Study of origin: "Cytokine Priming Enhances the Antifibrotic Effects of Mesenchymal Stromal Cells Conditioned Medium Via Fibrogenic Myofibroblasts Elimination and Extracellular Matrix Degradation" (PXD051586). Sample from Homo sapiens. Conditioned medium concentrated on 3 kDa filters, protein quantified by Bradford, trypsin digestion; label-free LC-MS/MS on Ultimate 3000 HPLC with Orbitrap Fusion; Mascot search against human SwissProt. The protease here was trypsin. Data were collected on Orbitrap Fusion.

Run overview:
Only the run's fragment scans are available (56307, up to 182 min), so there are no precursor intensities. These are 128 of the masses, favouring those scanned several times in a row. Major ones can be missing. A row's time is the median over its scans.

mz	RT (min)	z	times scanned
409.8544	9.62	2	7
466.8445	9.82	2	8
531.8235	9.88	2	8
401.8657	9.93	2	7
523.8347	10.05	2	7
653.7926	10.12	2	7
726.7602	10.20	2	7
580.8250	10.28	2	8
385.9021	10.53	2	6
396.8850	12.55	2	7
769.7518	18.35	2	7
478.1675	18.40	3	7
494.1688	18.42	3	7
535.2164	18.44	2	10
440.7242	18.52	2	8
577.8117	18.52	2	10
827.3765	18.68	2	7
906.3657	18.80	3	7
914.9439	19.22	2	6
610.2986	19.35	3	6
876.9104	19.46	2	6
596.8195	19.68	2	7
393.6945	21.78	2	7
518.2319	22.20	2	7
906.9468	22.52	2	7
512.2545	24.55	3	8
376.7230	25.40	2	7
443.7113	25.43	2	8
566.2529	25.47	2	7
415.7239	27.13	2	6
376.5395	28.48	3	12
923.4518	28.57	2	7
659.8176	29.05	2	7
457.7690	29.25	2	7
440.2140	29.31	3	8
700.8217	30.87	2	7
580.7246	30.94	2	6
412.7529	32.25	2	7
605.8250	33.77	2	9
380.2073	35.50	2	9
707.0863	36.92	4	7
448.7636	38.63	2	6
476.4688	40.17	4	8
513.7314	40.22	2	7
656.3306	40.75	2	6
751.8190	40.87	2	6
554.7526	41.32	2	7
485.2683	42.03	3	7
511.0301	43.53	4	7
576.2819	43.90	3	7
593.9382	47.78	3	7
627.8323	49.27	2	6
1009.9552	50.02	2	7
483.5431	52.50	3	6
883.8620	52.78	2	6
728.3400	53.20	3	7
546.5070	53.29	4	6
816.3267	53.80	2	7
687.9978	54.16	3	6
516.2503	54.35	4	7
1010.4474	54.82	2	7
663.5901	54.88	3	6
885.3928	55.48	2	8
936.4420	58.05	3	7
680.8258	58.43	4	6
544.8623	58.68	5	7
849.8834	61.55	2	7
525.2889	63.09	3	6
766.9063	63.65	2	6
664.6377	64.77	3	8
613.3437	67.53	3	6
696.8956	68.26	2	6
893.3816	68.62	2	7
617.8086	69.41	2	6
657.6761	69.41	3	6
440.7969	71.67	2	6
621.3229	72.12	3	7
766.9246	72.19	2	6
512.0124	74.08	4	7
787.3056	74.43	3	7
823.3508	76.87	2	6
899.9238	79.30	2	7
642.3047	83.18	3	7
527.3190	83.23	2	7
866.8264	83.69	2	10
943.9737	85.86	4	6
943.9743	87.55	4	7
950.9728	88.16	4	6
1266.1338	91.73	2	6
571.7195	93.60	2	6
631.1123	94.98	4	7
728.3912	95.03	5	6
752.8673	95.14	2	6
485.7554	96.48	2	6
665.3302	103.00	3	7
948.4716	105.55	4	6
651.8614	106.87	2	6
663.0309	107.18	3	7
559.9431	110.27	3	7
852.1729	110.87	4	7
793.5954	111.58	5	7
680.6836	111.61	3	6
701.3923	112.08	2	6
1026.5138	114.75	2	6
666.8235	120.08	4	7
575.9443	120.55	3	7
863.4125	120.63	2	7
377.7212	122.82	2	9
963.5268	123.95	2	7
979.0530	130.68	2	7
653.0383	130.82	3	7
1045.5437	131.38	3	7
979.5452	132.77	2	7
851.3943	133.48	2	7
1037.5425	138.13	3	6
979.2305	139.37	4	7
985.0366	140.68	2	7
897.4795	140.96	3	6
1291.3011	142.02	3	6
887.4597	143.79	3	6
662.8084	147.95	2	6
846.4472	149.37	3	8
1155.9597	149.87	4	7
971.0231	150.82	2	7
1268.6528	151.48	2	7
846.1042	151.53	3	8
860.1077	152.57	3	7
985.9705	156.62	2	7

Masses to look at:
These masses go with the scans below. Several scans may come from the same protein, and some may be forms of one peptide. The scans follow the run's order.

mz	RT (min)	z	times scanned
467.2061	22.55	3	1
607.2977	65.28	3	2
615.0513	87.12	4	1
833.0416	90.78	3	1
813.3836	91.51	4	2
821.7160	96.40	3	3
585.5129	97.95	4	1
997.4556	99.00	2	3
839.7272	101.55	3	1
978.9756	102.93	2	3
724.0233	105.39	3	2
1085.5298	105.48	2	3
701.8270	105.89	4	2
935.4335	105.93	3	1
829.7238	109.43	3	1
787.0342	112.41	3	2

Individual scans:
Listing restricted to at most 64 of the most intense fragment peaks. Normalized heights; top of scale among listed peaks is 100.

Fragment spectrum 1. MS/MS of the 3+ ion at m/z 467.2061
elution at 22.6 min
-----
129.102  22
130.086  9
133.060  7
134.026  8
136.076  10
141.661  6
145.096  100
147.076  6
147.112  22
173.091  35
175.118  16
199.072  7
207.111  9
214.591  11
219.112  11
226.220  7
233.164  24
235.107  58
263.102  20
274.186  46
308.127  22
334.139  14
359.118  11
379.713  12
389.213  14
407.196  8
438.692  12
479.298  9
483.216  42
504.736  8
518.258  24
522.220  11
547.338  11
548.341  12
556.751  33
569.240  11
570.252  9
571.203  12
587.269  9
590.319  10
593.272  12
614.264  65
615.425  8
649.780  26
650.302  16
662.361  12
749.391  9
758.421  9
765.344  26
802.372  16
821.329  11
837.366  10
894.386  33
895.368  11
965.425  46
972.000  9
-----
Sequence: TADFAEDKDVC(cm)K (confidence 0.99)
Ions assigned: 147.11 = y1; 308.13 = y2; 407.20 = y3; 522.22 = y4; 765.34 = y6; 894.39 = y7; 965.43 = y8; 483.22 = y8++; 556.75 = y9++; 614.26 = y10++; 649.78 = y11++; 173.09 = b2; 129.10 = y1-H2O; 130.09 = y1-NH3; 438.69 = y7-H2O++; 145.10 = a2; 219.11 = int FA; 235.11 = int DF-CO; 263.10 = int DF; 334.14 = int ADF

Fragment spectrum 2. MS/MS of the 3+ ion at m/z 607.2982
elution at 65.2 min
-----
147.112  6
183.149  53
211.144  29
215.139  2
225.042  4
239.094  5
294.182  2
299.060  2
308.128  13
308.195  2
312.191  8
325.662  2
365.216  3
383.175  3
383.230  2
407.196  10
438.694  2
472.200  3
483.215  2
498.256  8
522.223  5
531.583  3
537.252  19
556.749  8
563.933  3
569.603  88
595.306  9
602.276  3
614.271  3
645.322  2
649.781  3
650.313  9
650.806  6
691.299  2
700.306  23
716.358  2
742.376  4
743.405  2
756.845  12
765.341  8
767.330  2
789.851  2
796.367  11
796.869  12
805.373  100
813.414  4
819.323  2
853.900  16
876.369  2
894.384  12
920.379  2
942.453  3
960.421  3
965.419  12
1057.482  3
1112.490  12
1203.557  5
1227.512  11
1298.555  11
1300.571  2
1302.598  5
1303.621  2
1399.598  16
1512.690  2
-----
Against scan 1, this peptide measures about 420.28 Da heavier. Shared peaks include scan 1's y3, y4, y6, y7, y8, y8++, y9++ and y11++.
Sequence: LPPLTADFAEDKDVC(cm)K (confidence 0.99)
Ions assigned: 147.11 = y1; 308.13 = y2; 407.20 = y3; 522.22 = y4; 650.31 = y5; 325.66 = y5++; 765.34 = y6; 383.18 = y6++; 894.38 = y7; 965.42 = y8; 483.22 = y8++; 1112.49 = y9; 556.75 = y9++; 1227.51 = y10; 1298.56 = y11; 649.78 = y11++; 1399.60 = y12; 700.31 = y12++; 1512.69 = y13; 756.85 = y13++; 805.37 = y14++; 537.25 = y14+++; 853.90 = y15++; 569.60 = y15+++; 211.14 = b2; 308.20 = b3; 876.37 = y7-H2O; 438.69 = y7-H2O++; 691.30 = y12-H2O++; 796.37 = y14-H2O++; 183.15 = a2; 215.14 = int LT; 294.18 = int PLT-H2O; 312.19 = int PLT; 383.23 = int PLTA; 498.26 = int PLTAD; 595.31 = int PPLTAD; 645.32 = int PLTADF; 796.87 = y14-H2O++ isotope

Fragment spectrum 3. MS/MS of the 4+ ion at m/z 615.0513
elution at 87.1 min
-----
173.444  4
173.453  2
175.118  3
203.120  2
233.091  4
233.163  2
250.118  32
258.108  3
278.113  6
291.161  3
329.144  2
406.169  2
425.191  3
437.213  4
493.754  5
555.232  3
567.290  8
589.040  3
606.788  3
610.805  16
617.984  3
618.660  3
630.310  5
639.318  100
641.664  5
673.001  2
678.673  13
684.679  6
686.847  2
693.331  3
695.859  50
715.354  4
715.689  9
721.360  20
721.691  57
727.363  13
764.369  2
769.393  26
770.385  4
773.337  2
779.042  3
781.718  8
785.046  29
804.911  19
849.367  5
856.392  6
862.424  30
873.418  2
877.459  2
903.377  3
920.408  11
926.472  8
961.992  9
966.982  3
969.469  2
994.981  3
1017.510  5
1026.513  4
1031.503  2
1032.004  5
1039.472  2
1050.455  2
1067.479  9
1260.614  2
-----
Sequence: NYQEAKDAFLGSFLYEYSRR (confidence 0.99)
Ions assigned: 175.12 = y1; 291.16 = y4++; 873.42 = y6; 437.21 = y6++; 493.75 = y7++; 567.29 = y8++; 610.81 = y9++; 639.32 = y10++; 695.86 = y11++; 769.39 = y12++; 804.91 = y13++; 862.42 = y14++; 926.47 = y15++; 617.98 = y15+++; 961.99 = y16++; 641.66 = y16+++; 1026.51 = y17++; 684.68 = y17+++; 727.36 = y18+++; 781.72 = y19+++; 278.11 = b2; 406.17 = b3; 849.37 = b7; 425.19 = b7++; 920.41 = b8; 1067.48 = b9; 693.33 = y5-NH3; 856.39 = y6-NH3; 969.47 = y7-NH3; 630.31 = y10-H2O++; 686.85 = y11-H2O++; 1017.51 = y17-H2O++; 903.38 = b8-NH3; 1050.46 = b9-NH3; 250.12 = a2; 258.11 = int QE; 329.14 = int QEA

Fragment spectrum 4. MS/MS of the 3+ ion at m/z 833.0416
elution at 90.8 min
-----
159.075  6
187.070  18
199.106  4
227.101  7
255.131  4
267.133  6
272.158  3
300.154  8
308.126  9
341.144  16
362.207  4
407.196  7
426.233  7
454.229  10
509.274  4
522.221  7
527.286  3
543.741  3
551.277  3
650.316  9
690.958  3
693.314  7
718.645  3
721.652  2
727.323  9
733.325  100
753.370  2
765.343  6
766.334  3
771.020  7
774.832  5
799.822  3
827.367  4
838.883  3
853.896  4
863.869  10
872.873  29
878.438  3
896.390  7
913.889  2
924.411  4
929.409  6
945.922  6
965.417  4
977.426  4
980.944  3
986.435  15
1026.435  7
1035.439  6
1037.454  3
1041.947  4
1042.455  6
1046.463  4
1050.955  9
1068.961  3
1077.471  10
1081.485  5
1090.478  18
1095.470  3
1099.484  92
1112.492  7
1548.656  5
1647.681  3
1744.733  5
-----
Compared with scan 2, this peptide measures about 677.23 Da heavier. The peaks in common include that scan's y2, y3, y4, y5, y6, y8 and y9.
Sequence: DAIPENLPPLTADFAEDKDVC(cm)K, carrying a calcium ion in place of two protons (+37.947 Da) at an undetermined site (confidence 0.90)
Ions assigned: 308.13 = y2; 407.20 = y3; 522.22 = y4; 650.32 = y5; 765.34 = y6; 965.42 = y8; 1112.49 = y9; 1647.68 = y14; 1744.73 = y15; 872.87 = y15++; 929.41 = y16++; 986.44 = y17++; 1050.96 = y18++; 1099.48 = y19++; 733.33 = y19+++; 771.02 = y20+++; 187.07 = b2; 300.15 = b3; 753.37 = b7; 1095.47 = y9-NH3; 863.87 = y15-H2O++; 977.43 = y17-H2O++; 1041.95 = y18-H2O++; 1042.46 = y18-NH3++; 1090.48 = y19-H2O++; 1037.45 = b19-NH3++; 159.08 = a2; 272.16 = a3; 827.37 = p-NH3+++; 199.11 = int PE-CO; 227.10 = int PE; 341.14 = int PEN; 454.23 = int IPEN; 551.28 = int PENLP

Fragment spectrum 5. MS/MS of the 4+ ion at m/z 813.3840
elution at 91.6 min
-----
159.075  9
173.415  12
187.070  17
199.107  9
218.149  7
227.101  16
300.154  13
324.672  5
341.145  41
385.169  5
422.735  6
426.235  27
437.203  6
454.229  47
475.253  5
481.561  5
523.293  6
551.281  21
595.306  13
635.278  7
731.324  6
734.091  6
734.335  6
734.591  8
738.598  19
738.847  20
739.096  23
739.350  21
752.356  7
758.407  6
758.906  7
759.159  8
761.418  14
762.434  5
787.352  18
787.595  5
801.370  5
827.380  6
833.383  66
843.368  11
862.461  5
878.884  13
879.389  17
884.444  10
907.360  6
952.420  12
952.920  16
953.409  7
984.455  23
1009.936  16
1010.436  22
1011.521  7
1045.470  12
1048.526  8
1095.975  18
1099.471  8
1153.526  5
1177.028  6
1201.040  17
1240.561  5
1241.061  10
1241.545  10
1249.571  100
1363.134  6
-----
Relative to scan 4, this peptide measures about 753.40 Da heavier. Shared peaks include that scan's b2 and b3. Moved by the same mass, divided by the ion's charge: scan 4's y15++ to 1249.57 (y21++ here), y17++ to 1363.13 (y23++ here), y19+++ to 984.46 (y25+++ here).
Sequence: DAIPENLPPLTADFAEDKDVC(cm)K(cm)NYQEAK (confidence 0.70) / something else (confidence 0.30)
Ions assigned: 218.15 = y2; 475.25 = y4; 752.36 = y6; 1099.47 = y8; 843.37 = y13++; 878.88 = y14++; 952.42 = y15++; 635.28 = y15+++; 1009.94 = y16++; 1095.98 = y18++; 1201.04 = y20++; 1249.57 = y21++; 833.38 = y21+++; 1363.13 = y23++; 984.46 = y25+++; 738.60 = y25++++; 187.07 = b2; 300.15 = b3; 1240.56 = y21-H2O++; 159.08 = a2; 199.11 = int PE-CO; 227.10 = int PE; 341.15 = int PEN; 454.23 = int IPEN; 551.28 = int PENLP; 595.31 = int PPLTAD; 738.85 = y25++++ isotope; 739.10 = y25++++ 2nd isotope; 739.35 = y25++++ 3rd isotope; 879.39 = y14++ isotope; 952.92 = y15++ isotope; 1010.44 = y16++ isotope; 1241.06 = y21-H2O++ isotope

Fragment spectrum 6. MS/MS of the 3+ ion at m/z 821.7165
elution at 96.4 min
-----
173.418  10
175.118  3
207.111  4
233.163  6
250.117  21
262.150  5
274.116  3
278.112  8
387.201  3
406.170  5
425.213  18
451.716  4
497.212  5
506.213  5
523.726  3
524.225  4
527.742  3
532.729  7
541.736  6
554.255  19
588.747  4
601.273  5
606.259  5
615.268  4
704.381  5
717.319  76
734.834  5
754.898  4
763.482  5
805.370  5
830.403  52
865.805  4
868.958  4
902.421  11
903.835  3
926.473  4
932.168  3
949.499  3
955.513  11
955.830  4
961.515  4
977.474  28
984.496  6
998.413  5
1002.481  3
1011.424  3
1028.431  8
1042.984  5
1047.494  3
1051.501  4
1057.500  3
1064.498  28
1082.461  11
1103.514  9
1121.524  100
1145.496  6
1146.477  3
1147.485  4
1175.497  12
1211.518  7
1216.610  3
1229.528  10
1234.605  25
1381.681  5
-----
Compared with scan 3, the neutral mass is about 5.95 Da heavier. The peaks in common include that scan's b2, b3 and y1.
Sequence: NYQEAK(hex)DAFLGSFLYEYSR (confidence 0.90)
Ions assigned: 175.12 = y1; 262.15 = y2; 425.21 = y3; 554.26 = y4; 717.32 = y5; 830.40 = y6; 977.47 = y7; 1064.50 = y8; 1121.52 = y9; 1234.61 = y10; 1381.68 = y11; 278.11 = b2; 406.17 = b3; 1011.42 = b7; 506.21 = b7++; 1082.46 = b8; 541.74 = b8++; 1229.53 = b9; 615.27 = b9++; 1103.51 = y9-H2O; 497.21 = b7-H2O++; 532.73 = b8-H2O++; 1211.52 = b9-H2O; 734.83 = b12-H2O++; 250.12 = a2; 606.26 = int EAK(hex)D

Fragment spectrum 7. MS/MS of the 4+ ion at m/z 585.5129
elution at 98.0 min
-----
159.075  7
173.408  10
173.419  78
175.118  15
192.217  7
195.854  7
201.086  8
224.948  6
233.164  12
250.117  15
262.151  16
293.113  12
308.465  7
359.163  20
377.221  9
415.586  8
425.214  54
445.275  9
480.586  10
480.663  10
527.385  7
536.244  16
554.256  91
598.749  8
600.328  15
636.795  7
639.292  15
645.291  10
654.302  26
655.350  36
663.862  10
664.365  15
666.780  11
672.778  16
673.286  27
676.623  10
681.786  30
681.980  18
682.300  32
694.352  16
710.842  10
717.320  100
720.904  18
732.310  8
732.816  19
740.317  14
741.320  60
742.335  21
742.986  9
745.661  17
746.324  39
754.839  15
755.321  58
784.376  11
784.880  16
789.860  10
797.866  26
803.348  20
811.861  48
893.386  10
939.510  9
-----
Against scan 3, the neutral mass is about 118.15 Da lighter. Shared peaks include scan 3's y1. Moved by the same mass, divided by the ion's charge: scan 3's y14++ to 803.35 (y13++ here), y17+++ to 645.29 (y16+++ here), y19+++ to 742.34 (y18+++ here).
Sequence: NYQEAKDAFLGSFLYEYSR with a calcium ion in place of two protons (+37.947 Da); the site is not settled (confidence 0.90)
Ions assigned: 175.12 = y1; 262.15 = y2; 425.21 = y3; 554.26 = y4; 717.32 = y5; 359.16 = y5++; 803.35 = y13++; 645.29 = y16+++; 742.34 = y18+++; 681.79 = b12++; 755.32 = b13++; 811.86 = b14++; 893.39 = b15++; 536.24 = y4-H2O; 672.78 = b12-H2O++; 250.12 = a2; 201.09 = int EA; 293.11 = int YE

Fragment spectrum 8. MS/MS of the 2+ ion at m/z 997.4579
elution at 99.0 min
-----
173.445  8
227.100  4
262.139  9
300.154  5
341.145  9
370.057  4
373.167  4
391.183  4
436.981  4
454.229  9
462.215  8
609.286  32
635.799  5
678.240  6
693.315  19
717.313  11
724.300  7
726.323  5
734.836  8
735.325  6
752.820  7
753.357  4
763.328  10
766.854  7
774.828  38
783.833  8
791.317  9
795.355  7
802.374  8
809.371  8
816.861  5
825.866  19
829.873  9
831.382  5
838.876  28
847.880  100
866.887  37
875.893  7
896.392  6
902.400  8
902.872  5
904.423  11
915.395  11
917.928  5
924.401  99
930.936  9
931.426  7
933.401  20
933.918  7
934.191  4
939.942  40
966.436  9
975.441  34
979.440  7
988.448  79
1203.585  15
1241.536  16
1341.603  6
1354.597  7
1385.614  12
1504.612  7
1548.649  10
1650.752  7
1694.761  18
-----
Relative to scan 4, this peptide measures about 503.20 Da lighter. The peaks in common include scan 4's b3. Moved by the same mass, divided by the ion's charge: that scan's y6 to 262.14 (y2 here), y8 to 462.22 (y4 here), y9 to 609.29 (y5 here), y19++ to 847.88 (y15++ here).
Sequence: DAIPENLPPLTADFAEDK and a calcium ion in place of two protons (+37.947 Da), position not fixed by the fragments (confidence 0.90)
Ions assigned: 262.14 = y2; 391.18 = y3; 462.22 = y4; 609.29 = y5; 795.36 = y7; 896.39 = y8; 1203.59 = y11; 1694.76 = y15; 847.88 = y15++; 904.42 = y16++; 939.94 = y17++; 300.15 = b3; 678.24 = b6; 791.32 = b7; 1385.61 = b13; 373.17 = y3-H2O; 838.88 = y15-H2O++; 930.94 = y17-H2O++; 931.43 = y17-NH3++; 763.33 = a7; 988.45 = p-H2O++

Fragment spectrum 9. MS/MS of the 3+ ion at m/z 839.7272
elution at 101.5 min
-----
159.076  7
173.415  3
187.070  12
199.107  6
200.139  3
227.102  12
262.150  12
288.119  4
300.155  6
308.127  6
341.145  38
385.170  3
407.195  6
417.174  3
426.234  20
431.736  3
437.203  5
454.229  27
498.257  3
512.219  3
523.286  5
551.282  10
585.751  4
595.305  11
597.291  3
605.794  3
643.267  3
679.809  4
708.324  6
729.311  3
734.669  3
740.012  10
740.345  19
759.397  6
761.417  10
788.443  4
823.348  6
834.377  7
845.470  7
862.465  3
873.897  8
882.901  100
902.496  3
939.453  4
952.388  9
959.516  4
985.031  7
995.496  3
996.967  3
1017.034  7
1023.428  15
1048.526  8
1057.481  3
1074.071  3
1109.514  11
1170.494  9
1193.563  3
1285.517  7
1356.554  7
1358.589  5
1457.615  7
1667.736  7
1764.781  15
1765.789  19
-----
Relative to scan 4, this peptide measures about 20.06 Da heavier. Shared peaks include scan 4's b2, b3, y2 and y3. Shifted by that mass, divided by the ion's charge: that scan's y14 to 1667.74, y15 to 1764.78, y15++ to 882.90, y16++ to 939.45, y19++ to 1109.51.
Sequence: DAIPENLPPLTADFAEDK(cm)DVC(cm)K (confidence 0.75) / something else (confidence 0.25)
Ions assigned: 308.13 = y2; 407.20 = y3; 708.32 = y5; 823.35 = y6; 952.39 = y7; 1023.43 = y8; 512.22 = y8++; 1170.49 = y9; 585.75 = y9++; 1285.52 = y10; 643.27 = y10++; 1356.55 = y11; 1457.62 = y12; 729.31 = y12++; 1667.74 = y14; 834.38 = y14++; 1764.78 = y15; 882.90 = y15++; 939.45 = y16++; 1109.51 = y19++; 740.01 = y19+++; 187.07 = b2; 300.16 = b3; 873.90 = y15-H2O++; 159.08 = a2; 199.11 = int PE-CO; 227.10 = int PE; 288.12 = int TAD; 341.15 = int PEN; 454.23 = int IPEN; 498.26 = int PLTAD; 551.28 = int PENLP; 595.31 = int PPLTAD; 740.35 = y19+++ isotope; 1765.79 = y15 isotope

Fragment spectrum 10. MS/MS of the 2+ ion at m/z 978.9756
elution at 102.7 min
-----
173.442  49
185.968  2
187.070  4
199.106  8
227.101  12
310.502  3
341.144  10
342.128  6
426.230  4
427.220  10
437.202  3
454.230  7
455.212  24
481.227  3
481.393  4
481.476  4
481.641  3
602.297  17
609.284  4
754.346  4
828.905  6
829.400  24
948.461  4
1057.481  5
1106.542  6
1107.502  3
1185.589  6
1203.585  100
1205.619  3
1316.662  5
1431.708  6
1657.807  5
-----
Compared with scan 8, this peptide measures about 36.96 Da lighter. Shared peaks include scan 8's y5 and y11. Moved by the same mass, divided by the ion's charge: scan 8's y15 to 1657.81, y15++ to 829.40.
Sequence: DAIPEN(deam)LPPLTADFAEDK (confidence 0.90)
Ions assigned: 609.28 = y5; 1106.54 = y10; 1203.59 = y11; 602.30 = y11++; 1316.66 = y12; 1431.71 = y13; 1657.81 = y15; 829.40 = y15++; 187.07 = b2; 948.46 = b9; 1185.59 = y11-H2O; 199.11 = int PE-CO; 227.10 = int PE; 342.13 = int PEN(deam); 455.21 = int IPEN(deam)

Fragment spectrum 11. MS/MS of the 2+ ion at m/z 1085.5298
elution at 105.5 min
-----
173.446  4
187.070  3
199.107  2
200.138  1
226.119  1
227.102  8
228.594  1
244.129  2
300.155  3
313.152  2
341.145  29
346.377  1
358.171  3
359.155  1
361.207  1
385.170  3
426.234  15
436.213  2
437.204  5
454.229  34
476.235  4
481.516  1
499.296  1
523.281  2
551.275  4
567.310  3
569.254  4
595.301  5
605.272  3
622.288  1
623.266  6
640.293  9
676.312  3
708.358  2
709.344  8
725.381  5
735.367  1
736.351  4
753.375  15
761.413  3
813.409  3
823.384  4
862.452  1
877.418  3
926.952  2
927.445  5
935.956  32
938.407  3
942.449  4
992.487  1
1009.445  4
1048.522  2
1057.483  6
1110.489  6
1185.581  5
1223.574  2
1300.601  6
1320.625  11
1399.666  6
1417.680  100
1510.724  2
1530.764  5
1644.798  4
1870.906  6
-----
Relative to scan 8, the neutral mass is about 176.14 Da heavier. Recurring here: that scan's b3. Shifted by that mass, divided by the ion's charge: that scan's y15 to 1870.91 (y17 here), y15++ to 935.96 (y17++ here), y16++ to 992.49 (y18++ here).
Sequence: DAIPENLPPLTADFAEDKDV (confidence 0.99)
Ions assigned: 361.21 = y3; 476.24 = y4; 605.27 = y5; 676.31 = y6; 823.38 = y7; 938.41 = y8; 1009.45 = y9; 1110.49 = y10; 1223.57 = y11; 1320.63 = y12; 1417.68 = y13; 709.34 = y13++; 1530.76 = y14; 1644.80 = y15; 1870.91 = y17; 935.96 = y17++; 992.49 = y18++; 187.07 = b2; 300.16 = b3; 640.29 = b6; 753.38 = b7; 1399.67 = y13-H2O; 926.95 = y17-H2O++; 927.45 = y17-NH3++; 622.29 = b6-H2O; 623.27 = b6-NH3; 735.37 = b7-H2O; 736.35 = b7-NH3; 725.38 = a7; 199.11 = int PE-CO; 227.10 = int PE; 244.13 = int DK; 341.15 = int PEN; 359.16 = int DKD; 454.23 = int IPEN

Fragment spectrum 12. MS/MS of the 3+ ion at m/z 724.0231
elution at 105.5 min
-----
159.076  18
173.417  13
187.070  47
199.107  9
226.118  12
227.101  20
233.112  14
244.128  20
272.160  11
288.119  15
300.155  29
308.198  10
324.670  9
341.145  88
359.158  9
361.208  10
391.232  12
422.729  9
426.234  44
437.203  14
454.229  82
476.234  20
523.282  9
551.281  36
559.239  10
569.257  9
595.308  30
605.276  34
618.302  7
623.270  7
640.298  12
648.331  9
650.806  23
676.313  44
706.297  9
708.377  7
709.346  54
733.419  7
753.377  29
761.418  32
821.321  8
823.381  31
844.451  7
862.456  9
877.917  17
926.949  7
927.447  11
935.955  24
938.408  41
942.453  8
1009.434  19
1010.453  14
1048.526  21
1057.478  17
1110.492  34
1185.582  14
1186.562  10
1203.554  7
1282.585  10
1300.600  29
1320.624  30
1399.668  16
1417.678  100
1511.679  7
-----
Same neutral mass as scan 11, in a different charge state and at about the same time. Recurring here: scan 11's y6, y7, y8, y10, y12, y13, y13++ and y17++.
Sequence: DAIPENLPPLTADFAEDKDV (confidence 0.99)
Ions assigned: 233.11 = y2; 361.21 = y3; 476.23 = y4; 605.28 = y5; 676.31 = y6; 823.38 = y7; 938.41 = y8; 1110.49 = y10; 1320.62 = y12; 1417.68 = y13; 709.35 = y13++; 935.96 = y17++; 187.07 = b2; 300.16 = b3; 640.30 = b6; 753.38 = b7; 1399.67 = y13-H2O; 926.95 = y17-H2O++; 927.45 = y17-NH3++; 623.27 = b6-NH3; 159.08 = a2; 272.16 = a3; 199.11 = int PE-CO; 227.10 = int PE; 244.13 = int DK; 288.12 = int TAD; 308.20 = int LPP; 341.15 = int PEN; 359.16 = int DKD; 454.23 = int IPEN; 551.28 = int PENLP; 595.31 = int PPLTAD; 648.33 = int PENLPP

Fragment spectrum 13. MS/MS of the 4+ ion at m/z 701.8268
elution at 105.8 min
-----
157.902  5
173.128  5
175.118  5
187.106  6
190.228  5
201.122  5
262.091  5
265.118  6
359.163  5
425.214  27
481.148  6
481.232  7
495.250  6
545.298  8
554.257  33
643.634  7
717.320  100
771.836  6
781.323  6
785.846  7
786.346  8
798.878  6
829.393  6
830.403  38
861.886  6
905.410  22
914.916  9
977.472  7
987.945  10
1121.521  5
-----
Against scan 6, the neutral mass is about 341.15 Da heavier. The peaks in common include that scan's y1, y3, y4, y5, y6, y7 and y9. Moved by the same mass, divided by the ion's charge: scan 6's b9++ to 785.85 (b13++ here).
Sequence: DVC(cm)KNYQEAKDAFLGSFLYEYSR (confidence 0.90)
Ions assigned: 175.12 = y1; 425.21 = y3; 554.26 = y4; 717.32 = y5; 359.16 = y5++; 830.40 = y6; 977.47 = y7; 1121.52 = y9; 781.32 = b6; 785.85 = b13++; 987.95 = b17++; 861.89 = b15-H2O++; 905.41 = b16-H2O++; 187.11 = a2; 786.35 = b13++ isotope

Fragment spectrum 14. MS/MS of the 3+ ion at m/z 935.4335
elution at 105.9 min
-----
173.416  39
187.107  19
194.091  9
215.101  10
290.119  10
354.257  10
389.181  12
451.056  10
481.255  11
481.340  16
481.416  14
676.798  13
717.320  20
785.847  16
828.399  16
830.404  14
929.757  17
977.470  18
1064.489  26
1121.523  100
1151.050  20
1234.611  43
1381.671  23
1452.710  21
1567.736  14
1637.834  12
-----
Same neutral mass as scan 13, at another charge and at about the same time. Recurring here: that scan's b13++, y5, y6, y7 and y9.
Sequence: DVC(cm)KNYQEAKDAFLGSFLYEYSR (confidence 0.99)
Ions assigned: 717.32 = y5; 830.40 = y6; 977.47 = y7; 1064.49 = y8; 1121.52 = y9; 1234.61 = y10; 1381.67 = y11; 1452.71 = y12; 1567.74 = y13; 1151.05 = y19++; 215.10 = b2; 676.80 = b11++; 785.85 = b13++; 187.11 = a2; 929.76 = p-NH3+++

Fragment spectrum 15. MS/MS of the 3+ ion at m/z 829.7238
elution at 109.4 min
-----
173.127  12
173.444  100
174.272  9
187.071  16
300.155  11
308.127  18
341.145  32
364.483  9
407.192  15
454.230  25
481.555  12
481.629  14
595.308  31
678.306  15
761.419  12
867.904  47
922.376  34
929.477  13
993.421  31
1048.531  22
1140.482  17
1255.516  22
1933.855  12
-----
Sequence: DAIPENLPPLTADFAEDK(fo)DVC(cm)K (confidence 0.40) / something else (confidence 0.60)
Ions assigned: 308.13 = y2; 407.19 = y3; 678.31 = y5; 922.38 = y7; 993.42 = y8; 1140.48 = y9; 1255.52 = y10; 867.90 = y15++; 187.07 = b2; 300.16 = b3; 929.48 = b9-H2O; 341.15 = int PEN; 454.23 = int IPEN; 595.31 = int PPLTAD

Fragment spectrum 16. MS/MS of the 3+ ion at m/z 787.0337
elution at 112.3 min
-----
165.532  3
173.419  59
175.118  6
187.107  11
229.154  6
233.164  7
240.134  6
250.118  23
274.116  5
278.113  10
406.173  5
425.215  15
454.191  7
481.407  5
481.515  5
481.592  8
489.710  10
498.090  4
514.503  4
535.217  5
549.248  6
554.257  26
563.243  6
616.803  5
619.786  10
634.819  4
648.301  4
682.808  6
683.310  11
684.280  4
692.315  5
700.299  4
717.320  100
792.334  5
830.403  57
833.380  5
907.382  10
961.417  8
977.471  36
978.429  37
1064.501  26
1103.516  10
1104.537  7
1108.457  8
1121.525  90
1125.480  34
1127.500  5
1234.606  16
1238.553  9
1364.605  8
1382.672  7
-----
Against scan 7, this peptide measures about 20.06 Da heavier. Shared peaks include that scan's y1, y3, y4 and y5.
Sequence: NYQEAK(cm)DAFLGSFLYEYSR (confidence 0.70) / something else (confidence 0.30)
Ions assigned: 175.12 = y1; 425.22 = y3; 554.26 = y4; 717.32 = y5; 830.40 = y6; 977.47 = y7; 1064.50 = y8; 1121.53 = y9; 1234.61 = y10; 278.11 = b2; 406.17 = b3; 535.22 = b4; 907.38 = b7; 454.19 = b7++; 978.43 = b8; 489.71 = b8++; 1125.48 = b9; 563.24 = b9++; 1238.55 = b10; 619.79 = b10++; 648.30 = b11++; 700.30 = y5-NH3; 1103.52 = y9-H2O; 1108.46 = b9-NH3; 1364.61 = b12-H2O; 682.81 = b12-H2O++; 683.31 = b12-NH3++; 250.12 = a2

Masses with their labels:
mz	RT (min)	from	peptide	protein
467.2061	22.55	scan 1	TADFAEDKDVC(cm)K	ALB of Bos taurus, a contaminant
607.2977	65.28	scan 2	LPPLTADFAEDKDVC(cm)K	ALB of Bos taurus, a contaminant
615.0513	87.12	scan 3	NYQEAKDAFLGSFLYEYSRR	ALB of Bos taurus, a contaminant
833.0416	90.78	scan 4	DAIPENLPPLTADFAEDKDVC(cm)K and a calcium ion in place of two protons (+37.947 Da), position not fixed by the fragments	ALB of Bos taurus, a contaminant
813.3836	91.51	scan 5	DAIPENLPPLTADFAEDKDVC(cm)K(cm)NYQEAK (uncertain)	ALB of Bos taurus, a contaminant, if the peptide is right
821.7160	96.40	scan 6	NYQEAK(hex)DAFLGSFLYEYSR	ALB of Bos taurus, a contaminant
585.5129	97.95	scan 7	NYQEAKDAFLGSFLYEYSR and a calcium ion in place of two protons (+37.947 Da), position not fixed by the fragments	ALB of Bos taurus, a contaminant
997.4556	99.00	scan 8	DAIPENLPPLTADFAEDK and a calcium ion in place of two protons (+37.947 Da), position not fixed by the fragments	ALB of Bos taurus, a contaminant
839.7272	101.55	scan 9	DAIPENLPPLTADFAEDK(cm)DVC(cm)K (uncertain)	ALB of Bos taurus, a contaminant, if the peptide is right
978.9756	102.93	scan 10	DAIPEN(deam)LPPLTADFAEDK	ALB of Bos taurus, a contaminant
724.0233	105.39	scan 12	DAIPENLPPLTADFAEDKDV	ALB of Bos taurus, a contaminant
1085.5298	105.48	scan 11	DAIPENLPPLTADFAEDKDV	ALB of Bos taurus, a contaminant
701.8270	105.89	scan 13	DVC(cm)KNYQEAKDAFLGSFLYEYSR	ALB of Bos taurus, a contaminant
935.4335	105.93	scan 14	DVC(cm)KNYQEAKDAFLGSFLYEYSR	ALB of Bos taurus, a contaminant
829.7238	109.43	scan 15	DAIPENLPPLTADFAEDK(fo)DVC(cm)K (only a guess)	ALB of Bos taurus, a contaminant, if the peptide is right
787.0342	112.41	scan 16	NYQEAK(cm)DAFLGSFLYEYSR (uncertain)	ALB of Bos taurus, a contaminant, if the peptide is right

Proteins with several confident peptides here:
- Scans 1, 2, 3, 4, 6, 7, 8, 10, 11, 12, 13 and 14: 8 peptides of Albumin (ALB, P02769, Bos taurus), a common contaminant. These scans cover residues 319-360 of its 607 residues. Scans 5, 9, 15 and 16 may belong here too.